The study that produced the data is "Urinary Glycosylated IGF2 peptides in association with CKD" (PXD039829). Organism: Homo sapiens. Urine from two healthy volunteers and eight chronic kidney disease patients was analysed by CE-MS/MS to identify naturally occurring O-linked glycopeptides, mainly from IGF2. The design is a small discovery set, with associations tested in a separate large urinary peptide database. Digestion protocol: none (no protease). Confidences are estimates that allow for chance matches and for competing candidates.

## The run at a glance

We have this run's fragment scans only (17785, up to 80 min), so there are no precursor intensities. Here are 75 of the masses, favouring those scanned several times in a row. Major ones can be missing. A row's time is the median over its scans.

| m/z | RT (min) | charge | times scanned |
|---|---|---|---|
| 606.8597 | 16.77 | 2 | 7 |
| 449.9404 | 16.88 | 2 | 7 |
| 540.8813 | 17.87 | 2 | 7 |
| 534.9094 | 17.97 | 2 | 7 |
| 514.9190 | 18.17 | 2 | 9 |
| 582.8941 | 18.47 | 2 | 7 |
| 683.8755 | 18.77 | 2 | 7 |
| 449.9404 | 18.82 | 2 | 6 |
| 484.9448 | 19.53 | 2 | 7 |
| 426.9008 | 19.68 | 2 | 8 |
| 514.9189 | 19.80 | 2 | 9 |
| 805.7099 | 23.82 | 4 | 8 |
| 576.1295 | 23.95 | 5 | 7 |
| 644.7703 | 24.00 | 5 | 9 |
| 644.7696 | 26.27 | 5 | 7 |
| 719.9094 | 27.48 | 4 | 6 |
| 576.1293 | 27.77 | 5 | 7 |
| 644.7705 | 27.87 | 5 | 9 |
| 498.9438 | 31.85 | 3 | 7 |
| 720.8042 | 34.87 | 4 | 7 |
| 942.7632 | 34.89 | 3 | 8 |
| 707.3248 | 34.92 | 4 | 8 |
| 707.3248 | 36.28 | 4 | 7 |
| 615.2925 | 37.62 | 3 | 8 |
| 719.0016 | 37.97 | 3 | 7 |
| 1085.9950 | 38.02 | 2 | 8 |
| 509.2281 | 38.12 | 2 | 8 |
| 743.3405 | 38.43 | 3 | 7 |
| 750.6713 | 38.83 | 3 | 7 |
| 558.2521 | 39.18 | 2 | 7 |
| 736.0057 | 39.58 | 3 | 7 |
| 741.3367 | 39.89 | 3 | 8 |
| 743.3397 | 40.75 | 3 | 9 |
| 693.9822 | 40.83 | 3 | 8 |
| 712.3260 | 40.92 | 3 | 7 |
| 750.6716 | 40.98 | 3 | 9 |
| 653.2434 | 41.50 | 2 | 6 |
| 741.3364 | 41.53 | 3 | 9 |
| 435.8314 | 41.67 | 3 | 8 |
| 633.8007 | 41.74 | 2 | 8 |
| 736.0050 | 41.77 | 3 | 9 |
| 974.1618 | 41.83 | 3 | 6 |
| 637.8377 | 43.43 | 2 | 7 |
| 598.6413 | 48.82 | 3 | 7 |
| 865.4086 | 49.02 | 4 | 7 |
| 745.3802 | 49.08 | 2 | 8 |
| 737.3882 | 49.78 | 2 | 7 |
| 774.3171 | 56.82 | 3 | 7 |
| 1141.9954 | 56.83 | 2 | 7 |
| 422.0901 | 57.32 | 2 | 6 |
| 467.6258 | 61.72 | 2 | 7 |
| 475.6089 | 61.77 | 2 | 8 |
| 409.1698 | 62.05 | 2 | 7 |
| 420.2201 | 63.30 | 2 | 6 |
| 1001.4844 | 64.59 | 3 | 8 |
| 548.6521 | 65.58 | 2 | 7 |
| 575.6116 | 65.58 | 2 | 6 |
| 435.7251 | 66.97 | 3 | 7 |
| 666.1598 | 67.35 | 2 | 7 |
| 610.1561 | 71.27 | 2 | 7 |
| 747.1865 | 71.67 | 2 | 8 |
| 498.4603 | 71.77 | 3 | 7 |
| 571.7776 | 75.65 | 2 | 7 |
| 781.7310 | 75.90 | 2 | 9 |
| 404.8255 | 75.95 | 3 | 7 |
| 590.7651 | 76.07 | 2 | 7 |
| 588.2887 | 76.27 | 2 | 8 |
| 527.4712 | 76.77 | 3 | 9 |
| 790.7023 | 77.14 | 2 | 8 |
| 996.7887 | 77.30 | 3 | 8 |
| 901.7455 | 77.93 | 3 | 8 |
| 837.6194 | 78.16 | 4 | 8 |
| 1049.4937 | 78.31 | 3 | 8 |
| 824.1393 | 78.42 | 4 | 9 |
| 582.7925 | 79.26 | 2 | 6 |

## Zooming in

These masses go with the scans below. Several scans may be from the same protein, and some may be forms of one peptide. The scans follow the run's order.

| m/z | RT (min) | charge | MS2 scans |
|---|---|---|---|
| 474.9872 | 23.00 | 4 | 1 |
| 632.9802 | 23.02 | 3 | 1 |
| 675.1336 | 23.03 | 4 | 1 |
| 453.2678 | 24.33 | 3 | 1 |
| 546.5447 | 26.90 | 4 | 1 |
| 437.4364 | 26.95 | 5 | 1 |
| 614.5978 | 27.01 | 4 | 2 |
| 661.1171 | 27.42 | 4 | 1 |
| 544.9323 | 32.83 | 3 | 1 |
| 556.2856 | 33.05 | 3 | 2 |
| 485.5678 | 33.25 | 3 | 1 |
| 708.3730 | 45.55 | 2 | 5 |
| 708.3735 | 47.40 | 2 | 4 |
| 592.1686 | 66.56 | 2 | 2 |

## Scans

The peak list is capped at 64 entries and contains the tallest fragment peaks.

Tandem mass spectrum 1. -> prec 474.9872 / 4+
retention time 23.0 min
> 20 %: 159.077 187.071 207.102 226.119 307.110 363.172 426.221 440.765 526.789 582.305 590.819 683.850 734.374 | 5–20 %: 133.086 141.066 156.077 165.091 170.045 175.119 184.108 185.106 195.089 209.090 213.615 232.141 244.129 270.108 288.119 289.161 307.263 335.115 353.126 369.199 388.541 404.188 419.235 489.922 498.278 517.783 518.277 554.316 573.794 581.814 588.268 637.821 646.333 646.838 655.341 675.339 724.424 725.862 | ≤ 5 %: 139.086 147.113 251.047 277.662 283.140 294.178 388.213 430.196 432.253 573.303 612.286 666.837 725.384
Suggested sequence: DKGETGEQGDRGIKGHRG
Certainty: 0.99
Alternatives: none
Fragment assignments: internal-TG-18 = 141.07 | internal-TG = 159.08 | y3(2+) = 185.11 | internal-GE = 187.07 | internal-GH = 195.09 | y4(2+) = 213.62 | b2-18 = 226.12 | y2 = 232.14 | b2 = 244.13 | internal-GET-18 = 270.11 | y5(2+) = 277.66 | b3-18 = 283.14 | internal-GET = 288.12 | y8(3+) = 294.18 | y3 = 369.20 | y4 = 426.22 | b4 = 430.20 | y8-17(2+) = 432.25 | y8(2+) = 440.77 | y14(3+) = 489.92 | y9(2+) = 498.28 | y10-18(2+) = 517.78 | y10-17(2+) = 518.28 | y10(2+) = 526.79 | y5 = 554.32 | y11-18(2+) = 581.81 | y11-17(2+) = 582.31 | b6 = 588.27 | y11(2+) = 590.82 | y12-18(2+) = 646.33 | y12-18(2+) isotope = 646.84 | y12(2+) = 655.34 | y13-17(2+) = 675.34 | y13(2+) = 683.85 | y7 = 724.42 | y14-17(2+) = 725.86 | y14(2+) = 734.37

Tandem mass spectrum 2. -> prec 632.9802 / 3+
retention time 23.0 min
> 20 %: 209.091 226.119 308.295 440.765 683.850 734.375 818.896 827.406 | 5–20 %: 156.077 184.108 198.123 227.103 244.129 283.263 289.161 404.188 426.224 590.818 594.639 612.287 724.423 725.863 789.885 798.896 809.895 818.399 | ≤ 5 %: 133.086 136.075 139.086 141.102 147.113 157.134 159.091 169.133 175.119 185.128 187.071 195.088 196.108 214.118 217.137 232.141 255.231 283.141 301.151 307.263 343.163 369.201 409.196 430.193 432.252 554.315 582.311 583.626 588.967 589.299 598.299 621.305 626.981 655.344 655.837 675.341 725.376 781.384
Same neutral mass as scan 1, in a different charge state and at about the same time. Shared peaks include that scan's y4, y5, y7, y8(2+), y11(2+), y12(2+), y13(2+) and y14(2+).
Suggested sequence: DKGETGEQGDRGIKGHRG
Certainty: 0.99
Alternatives: none
Fragment assignments: internal-GE = 187.07 | internal-GH = 195.09 | b2-18 = 226.12 | b2-17 = 227.10 | y2 = 232.14 | b2 = 244.13 | b3-18 = 283.14 | b3 = 301.15 | y3 = 369.20 | y4-17 = 409.20 | y4 = 426.22 | b4 = 430.19 | y8-17(2+) = 432.25 | y8(2+) = 440.77 | y5 = 554.32 | y11-17(2+) = 582.31 | y11(2+) = 590.82 | y17(3+) = 594.64 | precursor-18(3+) = 626.98 | y12(2+) = 655.34 | y13-17(2+) = 675.34 | y13(2+) = 683.85 | y7 = 724.42 | y14-18(2+) = 725.38 | y14-17(2+) = 725.86 | y14(2+) = 734.38 | y15-18(2+) = 789.89 | y15(2+) = 798.90 | y16-18(2+) = 818.40 | y16-17(2+) = 818.90 | y16(2+) = 827.41

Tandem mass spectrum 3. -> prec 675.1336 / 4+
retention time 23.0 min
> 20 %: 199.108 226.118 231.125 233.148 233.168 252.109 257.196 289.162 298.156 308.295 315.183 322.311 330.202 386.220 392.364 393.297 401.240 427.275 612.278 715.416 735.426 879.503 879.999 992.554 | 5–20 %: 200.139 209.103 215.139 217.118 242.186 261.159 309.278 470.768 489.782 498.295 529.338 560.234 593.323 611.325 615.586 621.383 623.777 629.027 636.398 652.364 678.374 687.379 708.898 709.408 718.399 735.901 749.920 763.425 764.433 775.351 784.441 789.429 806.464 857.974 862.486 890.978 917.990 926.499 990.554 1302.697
Suggested sequence: FLKKHNLNPARKYFPQWKAPTL
Certainty: 0.90
Alternatives: none
Fragment assignments: y2-18 = 215.14 | y2 = 233.15 | a2 = 233.17 | b2 = 261.16 | y3 = 330.20 | internal-WKA = 386.22 | y4 = 401.24 | y8(2+) = 470.77 | b8-17(2+) = 489.78 | b8(2+) = 498.30 | y5 = 529.34 | b5-18 = 636.40 | y6 = 715.42 | internal-PARKYF = 763.43 | b14(2+) = 879.50 | b14(2+) isotope = 880.00

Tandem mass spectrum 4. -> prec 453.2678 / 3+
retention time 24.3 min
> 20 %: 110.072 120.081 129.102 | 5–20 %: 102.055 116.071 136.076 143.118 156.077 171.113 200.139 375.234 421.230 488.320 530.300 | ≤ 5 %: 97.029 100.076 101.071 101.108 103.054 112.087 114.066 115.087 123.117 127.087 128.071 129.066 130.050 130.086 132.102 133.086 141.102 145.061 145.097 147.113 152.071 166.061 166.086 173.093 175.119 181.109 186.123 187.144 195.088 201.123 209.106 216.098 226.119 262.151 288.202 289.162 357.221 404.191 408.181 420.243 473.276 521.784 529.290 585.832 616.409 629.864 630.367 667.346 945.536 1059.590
Suggested sequence: VAKNTNNKISRL
Certainty: 0.99
Alternatives: none
Fragment assignments: K immonium = 101.11 | R-17 immonium = 112.09 | y1 = 132.10 | b3-18(2+) = 141.10 | a2 = 143.12 | b2 = 171.11 | y2 = 288.20 | y3-18 = 357.22 | y3 = 375.23 | y11(3+) = 420.24 | y8(2+) = 473.28 | y4 = 488.32 | y9-17(2+) = 521.78 | y9(2+) = 530.30 | y10-17(2+) = 585.83 | y5 = 616.41 | y11(2+) = 629.86 | y11(2+) isotope = 630.37 | y8 = 945.54 | y9 = 1059.59

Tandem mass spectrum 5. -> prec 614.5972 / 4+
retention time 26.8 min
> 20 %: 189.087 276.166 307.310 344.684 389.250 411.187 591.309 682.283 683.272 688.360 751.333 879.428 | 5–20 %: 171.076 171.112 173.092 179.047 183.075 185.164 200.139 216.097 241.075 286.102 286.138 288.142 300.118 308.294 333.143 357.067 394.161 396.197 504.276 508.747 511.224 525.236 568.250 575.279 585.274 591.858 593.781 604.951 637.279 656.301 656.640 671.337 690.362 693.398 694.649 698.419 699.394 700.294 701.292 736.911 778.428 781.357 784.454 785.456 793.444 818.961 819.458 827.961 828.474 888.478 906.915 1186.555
Suggested sequence: VAKNTNNKISRLLDSLPSDTRL
Certainty: 0.90
Alternatives: none
Fragment assignments: b2 = 171.11 | internal-PSD = 300.12 | y6(2+) = 344.68 | y3 = 389.25 | y4 = 504.28 | y5 = 591.31 | y6-17 = 671.34 | y6 = 688.36 | y13(2+) = 736.91 | b14(2+) = 784.45 | y14(2+) = 793.44 | b15-18(2+) = 818.96 | b15-17(2+) = 819.46 | b15(2+) = 827.96 | y8 = 888.48

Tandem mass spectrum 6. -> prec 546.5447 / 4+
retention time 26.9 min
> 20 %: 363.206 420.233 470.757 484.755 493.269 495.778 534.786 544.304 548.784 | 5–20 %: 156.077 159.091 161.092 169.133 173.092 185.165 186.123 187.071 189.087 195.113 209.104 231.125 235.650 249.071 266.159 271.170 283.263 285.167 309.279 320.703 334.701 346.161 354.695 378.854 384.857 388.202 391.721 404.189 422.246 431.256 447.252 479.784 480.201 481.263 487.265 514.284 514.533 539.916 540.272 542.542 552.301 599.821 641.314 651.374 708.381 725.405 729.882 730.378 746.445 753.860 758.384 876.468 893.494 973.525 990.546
Suggested sequence: RRGGAAVGGGEQPPPAPAPRRE
Certainty: 0.90
Alternatives: none
Fragment assignments: internal-GE = 187.07 | internal-PP = 195.11 | b6(2+) = 285.17 | b7(2+) = 334.70 | b8-17(2+) = 354.70 | b9(2+) = 391.72 | b10(2+) = 420.23 | y8(2+) = 447.25 | b5-17 = 481.26 | b11(2+) = 484.76 | y9-17(2+) = 487.27 | y9(2+) = 495.78 | b12-17(2+) = 540.27 | y10(2+) = 544.30 | b12(2+) = 548.78 | b6-17 = 552.30 | y11-17(2+) = 599.82 | b7-17 = 651.37 | b16(2+) = 729.88 | b16(2+) isotope = 730.38 | y15(2+) = 758.38 | y8-17 = 876.47 | y8 = 893.49 | y9-17 = 973.53 | y9 = 990.55

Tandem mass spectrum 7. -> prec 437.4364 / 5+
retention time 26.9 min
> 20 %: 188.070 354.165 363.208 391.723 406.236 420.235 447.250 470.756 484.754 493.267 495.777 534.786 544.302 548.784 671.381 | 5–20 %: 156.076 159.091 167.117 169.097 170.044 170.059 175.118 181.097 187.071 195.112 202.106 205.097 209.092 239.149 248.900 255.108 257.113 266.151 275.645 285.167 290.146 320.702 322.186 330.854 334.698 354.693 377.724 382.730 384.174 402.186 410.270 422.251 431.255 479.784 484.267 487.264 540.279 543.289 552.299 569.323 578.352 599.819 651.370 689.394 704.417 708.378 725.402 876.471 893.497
The same neutral mass as scan 6, at another charge and at about the same time. The peaks in common include that scan's b9(2+), b10(2+), b11(2+), b12(2+), y8, y8(2+), y9(2+) and y10(2+).
Suggested sequence: RRGGAAVGGGEQPPPAPAPRRE
Certainty: 0.99
Alternatives: none
Fragment assignments: internal-PP-28 = 167.12 | internal-PA = 169.10 | internal-GE = 187.07 | internal-PP = 195.11 | y7(3+) = 266.15 | b6(2+) = 285.17 | y9(3+) = 330.85 | b7(2+) = 334.70 | b8-17(2+) = 354.69 | b8(2+) = 363.21 | b9(2+) = 391.72 | b10(2+) = 420.24 | internal-PAPR = 422.25 | y8(2+) = 447.25 | b11(2+) = 484.75 | y9-17(2+) = 487.26 | y9(2+) = 495.78 | y10(2+) = 544.30 | b12(2+) = 548.78 | b6-17 = 552.30 | b6 = 569.32 | internal-PAPRR = 578.35 | y11-17(2+) = 599.82 | b7-17 = 651.37 | y6 = 725.40 | y8-17 = 876.47 | y8 = 893.50

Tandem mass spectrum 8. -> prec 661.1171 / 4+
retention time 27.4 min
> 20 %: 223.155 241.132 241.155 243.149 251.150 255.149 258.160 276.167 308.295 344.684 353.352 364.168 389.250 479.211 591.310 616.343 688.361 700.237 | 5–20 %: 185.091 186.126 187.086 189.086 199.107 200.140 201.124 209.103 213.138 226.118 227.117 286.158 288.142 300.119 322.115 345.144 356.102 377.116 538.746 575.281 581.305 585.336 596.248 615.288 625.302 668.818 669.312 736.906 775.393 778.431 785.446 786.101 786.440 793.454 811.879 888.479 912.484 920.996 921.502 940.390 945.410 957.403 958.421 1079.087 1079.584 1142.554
Against scan 5, the neutral mass is about 186.08 Da heavier. The peaks in common include that scan's y3, y5, y6, y6(2+), y8, y13(2+) and y14(2+). Moved by the same mass, divided by the ion's charge: scan 5's b15(2+) to 921.00 (b16(2+) here).
Suggested sequence: WVAKNTNNKISRLLDSLPSDTRL
Certainty: 0.90
Alternatives: none
Fragment assignments: internal-PS = 185.09 | y3-18(2+) = 186.13 | internal-AK = 200.14 | internal-IS = 201.12 | b4(2+) = 243.15 | a2 = 258.16 | b2 = 286.16 | internal-PSD = 300.12 | y6(2+) = 344.68 | y3 = 389.25 | y5 = 591.31 | y6 = 688.36 | y13(2+) = 736.91 | y21(3+) = 786.10 | y21(3+) isotope = 786.44 | y14(2+) = 793.45 | y8 = 888.48 | b16-17(2+) = 912.48 | b16(2+) = 921.00 | b16(2+) isotope = 921.50 | y19(2+) = 1079.09 | y19(2+) isotope = 1079.58

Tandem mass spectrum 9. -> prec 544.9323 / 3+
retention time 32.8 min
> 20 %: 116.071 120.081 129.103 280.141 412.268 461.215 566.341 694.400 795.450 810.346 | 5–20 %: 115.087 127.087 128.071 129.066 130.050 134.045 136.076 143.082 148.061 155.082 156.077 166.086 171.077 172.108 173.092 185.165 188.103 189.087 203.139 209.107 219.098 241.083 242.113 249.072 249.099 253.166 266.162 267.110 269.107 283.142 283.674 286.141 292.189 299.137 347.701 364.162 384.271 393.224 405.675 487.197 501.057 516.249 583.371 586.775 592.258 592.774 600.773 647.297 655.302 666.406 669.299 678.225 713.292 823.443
Suggested sequence: LRAAPGQEPPEHMAE
Certainty: 0.99
Alternatives: none
Fragment assignments: b2-17(2+) = 127.09 | y1-18 = 130.05 | y1 = 148.06 | y2 = 219.10 | b2-17 = 253.17 | internal-PGQ = 283.14 | b6(2+) = 283.67 | b7(2+) = 347.70 | internal-PEH = 364.16 | a4 = 384.27 | y7(2+) = 405.68 | b4 = 412.27 | internal-PPEH = 461.22 | y4 = 487.20 | b6 = 566.34 | internal-PPEHM = 592.26 | a7 = 666.41 | b7 = 694.40 | y6 = 713.29 | a8 = 795.45 | y7 = 810.35 | b8 = 823.44

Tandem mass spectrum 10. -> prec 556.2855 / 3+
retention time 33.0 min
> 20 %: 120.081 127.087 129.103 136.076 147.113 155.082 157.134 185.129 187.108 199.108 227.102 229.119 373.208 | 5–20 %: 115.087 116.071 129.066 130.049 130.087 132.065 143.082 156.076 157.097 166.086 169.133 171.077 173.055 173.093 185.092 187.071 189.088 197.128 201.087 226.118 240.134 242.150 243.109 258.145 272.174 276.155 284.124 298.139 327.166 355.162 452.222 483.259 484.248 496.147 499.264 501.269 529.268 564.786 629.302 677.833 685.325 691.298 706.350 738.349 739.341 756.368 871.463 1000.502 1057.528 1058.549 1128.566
Suggested sequence: LAAGPEAGENQKQPEK
Certainty: 0.99
Alternatives: none
Fragment assignments: y1-18 = 129.10 | y1-17 = 130.09 | y1 = 147.11 | a2 = 157.13 | b2 = 185.13 | y3(2+) = 187.11 | internal-AGP = 226.12 | y2-18 = 258.15 | y2 = 276.16 | internal-GPE = 284.12 | internal-PEA = 298.14 | internal-QPE = 355.16 | y3 = 373.21 | y4-18 = 483.26 | internal-NQKQ = 499.26 | y4 = 501.27 | y9(2+) = 529.27 | y10(2+) = 564.79 | y11(2+) = 629.30 | y12(2+) = 677.83 | y13(2+) = 706.35 | y7 = 871.46 | y8 = 1000.50 | y9 = 1057.53 | y10 = 1128.57

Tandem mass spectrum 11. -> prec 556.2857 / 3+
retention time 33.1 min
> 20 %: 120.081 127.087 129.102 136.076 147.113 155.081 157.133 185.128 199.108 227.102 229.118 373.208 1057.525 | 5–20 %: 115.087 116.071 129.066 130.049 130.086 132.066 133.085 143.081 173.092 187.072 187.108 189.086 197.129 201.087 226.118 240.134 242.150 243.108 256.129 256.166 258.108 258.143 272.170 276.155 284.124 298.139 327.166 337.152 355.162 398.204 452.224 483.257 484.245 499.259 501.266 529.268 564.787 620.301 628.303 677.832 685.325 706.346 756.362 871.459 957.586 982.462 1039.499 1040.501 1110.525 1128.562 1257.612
The same precursor as scan 10 and at about the same time. Recurring here: scan 10's y4, y7, y9, y9(2+), y10, y10(2+), y12(2+) and y13(2+).
Suggested sequence: LAAGPEAGENQKQPEK
Certainty: 0.99
Alternatives: none
Fragment assignments: internal-AA-28 = 115.09 | internal-GP-28 = 127.09 | internal-AG = 129.07 | y1-18 = 129.10 | y1-17 = 130.09 | internal-AA = 143.08 | y1 = 147.11 | internal-GP = 155.08 | a2 = 157.13 | internal-EA-28 = 173.09 | b2 = 185.13 | internal-GE = 187.07 | y3(2+) = 187.11 | internal-PE-28 = 199.11 | internal-EA = 201.09 | internal-QP = 226.12 | internal-PE = 227.10 | internal-NQ = 243.11 | b3 = 256.17 | internal-EAG = 258.11 | y2-18 = 258.14 | y2 = 276.16 | internal-GPE = 284.12 | internal-PEA = 298.14 | internal-QPE-18 = 337.15 | internal-QPE = 355.16 | y3 = 373.21 | y4-18 = 483.26 | y4-17 = 484.25 | internal-NQKQ = 499.26 | y4 = 501.27 | y9(2+) = 529.27 | y10(2+) = 564.79 | y11-18(2+) = 620.30 | y12(2+) = 677.83 | y13(2+) = 706.35 | y7 = 871.46 | y9-17 = 1040.50 | y9 = 1057.53 | y10 = 1128.56 | y11 = 1257.61

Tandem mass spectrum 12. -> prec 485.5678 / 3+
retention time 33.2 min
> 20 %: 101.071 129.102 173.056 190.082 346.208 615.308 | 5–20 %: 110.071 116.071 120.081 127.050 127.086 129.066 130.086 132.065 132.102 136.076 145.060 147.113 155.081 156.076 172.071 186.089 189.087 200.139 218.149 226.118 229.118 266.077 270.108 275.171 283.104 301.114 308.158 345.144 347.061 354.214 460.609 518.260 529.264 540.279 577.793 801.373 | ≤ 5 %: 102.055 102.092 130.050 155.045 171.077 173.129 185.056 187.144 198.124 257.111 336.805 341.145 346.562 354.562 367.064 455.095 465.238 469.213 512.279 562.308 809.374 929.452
Suggested sequence: DGQPGAKGEPGDAGAK
Certainty: 0.99
Alternatives: none
Fragment assignments: Q immonium = 101.07 | E immonium = 102.06 | y1-18 = 129.10 | y1-17 = 130.09 | a2 = 145.06 | y1 = 147.11 | b2-18 = 155.05 | b2 = 173.06 | y2-18 = 200.14 | y2 = 218.15 | internal-PGA = 226.12 | internal-PGD = 270.11 | y3 = 275.17 | b3-18 = 283.10 | b3 = 301.11 | y7(2+) = 308.16 | internal-GEPG = 341.15 | y4 = 346.21 | internal-PGAK = 354.21 | y10(2+) = 465.24 | y6 = 518.26 | y12(2+) = 529.26 | internal-PGAKGE = 540.28 | y13(2+) = 577.79 | y7 = 615.31 | y9 = 801.37

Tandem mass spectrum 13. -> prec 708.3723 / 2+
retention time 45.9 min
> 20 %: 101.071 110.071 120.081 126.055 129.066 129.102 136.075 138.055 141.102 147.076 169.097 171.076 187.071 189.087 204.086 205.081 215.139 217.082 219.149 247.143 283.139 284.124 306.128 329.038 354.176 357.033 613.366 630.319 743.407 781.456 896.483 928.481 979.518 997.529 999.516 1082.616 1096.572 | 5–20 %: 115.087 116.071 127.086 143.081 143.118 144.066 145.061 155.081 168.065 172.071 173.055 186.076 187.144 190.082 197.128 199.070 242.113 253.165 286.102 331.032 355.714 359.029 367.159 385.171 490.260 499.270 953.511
Suggested sequence: LRLTEPADTITDA
Certainty: 0.99
Alternatives: none
Fragment assignments: y2-18 = 187.07 | y2 = 205.08 | b2-17 = 253.17 | internal-PAD = 284.12 | y3 = 306.13 | b6(2+) = 355.71 | internal-PADT = 385.17 | b9-18(2+) = 490.26 | b9(2+) = 499.27 | b5 = 613.37 | b7 = 781.46 | b8 = 896.48 | b9-18 = 979.52 | b9 = 997.53

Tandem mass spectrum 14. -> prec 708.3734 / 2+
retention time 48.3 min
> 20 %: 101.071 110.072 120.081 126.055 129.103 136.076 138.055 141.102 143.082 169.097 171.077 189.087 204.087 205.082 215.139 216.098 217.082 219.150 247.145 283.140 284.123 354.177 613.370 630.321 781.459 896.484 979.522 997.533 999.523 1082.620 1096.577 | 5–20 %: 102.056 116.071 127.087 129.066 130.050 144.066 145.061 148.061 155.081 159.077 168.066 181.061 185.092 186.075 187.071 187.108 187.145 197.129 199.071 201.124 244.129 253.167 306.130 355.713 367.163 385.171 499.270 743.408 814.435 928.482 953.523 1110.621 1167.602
Same precursor as scan 13, but 2 min later. Shared peaks include scan 13's b5, b6(2+), b7, b8, b9, b9(2+), y2 and y3.
Suggested sequence: LRLTEPADTITDA
Certainty: 0.99
Alternatives: none
Fragment assignments: E immonium = 102.06 | y2-18 = 187.07 | y2 = 205.08 | b2-17 = 253.17 | internal-PAD = 284.12 | y3 = 306.13 | b6(2+) = 355.71 | internal-PADT = 385.17 | b9(2+) = 499.27 | b5 = 613.37 | b7 = 781.46 | b8 = 896.48 | b9-18 = 979.52 | b9 = 997.53 | a10 = 1082.62 | b10 = 1110.62

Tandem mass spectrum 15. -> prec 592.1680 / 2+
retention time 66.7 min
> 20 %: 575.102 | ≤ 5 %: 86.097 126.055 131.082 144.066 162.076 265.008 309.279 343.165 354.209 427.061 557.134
Suggested sequence: no confident match

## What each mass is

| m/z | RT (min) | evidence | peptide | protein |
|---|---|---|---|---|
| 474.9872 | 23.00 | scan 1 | DKGETGEQGDRGIKGHRG | COL1A1 |
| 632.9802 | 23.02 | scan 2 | DKGETGEQGDRGIKGHRG | COL1A1 |
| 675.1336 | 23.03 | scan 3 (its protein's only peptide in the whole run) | FLKKHNLNPARKYFPQWKAPTL | PGA3 (rests on one peptide) |
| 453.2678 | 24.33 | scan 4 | VAKNTNNKISRL | SERPING1 |
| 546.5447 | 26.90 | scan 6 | RRGGAAVGGGEQPPPAPAPRRE | XYLT1 |
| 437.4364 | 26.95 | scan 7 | RRGGAAVGGGEQPPPAPAPRRE | XYLT1 |
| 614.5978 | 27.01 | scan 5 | VAKNTNNKISRLLDSLPSDTRL | SERPING1 |
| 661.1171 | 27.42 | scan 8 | WVAKNTNNKISRLLDSLPSDTRL | SERPING1 |
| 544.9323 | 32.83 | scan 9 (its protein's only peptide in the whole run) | LRAAPGQEPPEHMAE | QSOX1 (rests on one peptide) |
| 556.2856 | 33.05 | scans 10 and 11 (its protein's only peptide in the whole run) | LAAGPEAGENQKQPEK | CXCL16 (rests on one peptide) |
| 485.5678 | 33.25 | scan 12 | DGQPGAKGEPGDAGAK | COL1A1 |
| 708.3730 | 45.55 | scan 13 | LRLTEPADTITDA | KLK1 |
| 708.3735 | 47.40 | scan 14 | LRLTEPADTITDA | KLK1 |
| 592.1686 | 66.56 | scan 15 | unassigned | - |

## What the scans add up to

- Scans 1, 2 and 12: 2 peptides of Collagen alpha-1(I) chain (COL1A1, P02452). These scans cover residues 820-835 and 1095-1112 of its 1464 residues.
- Scans 4, 5 and 8: 3 peptides of Plasma protease C1 inhibitor (SERPING1, P05155). These scans cover residues 265-287 of its 500 residues.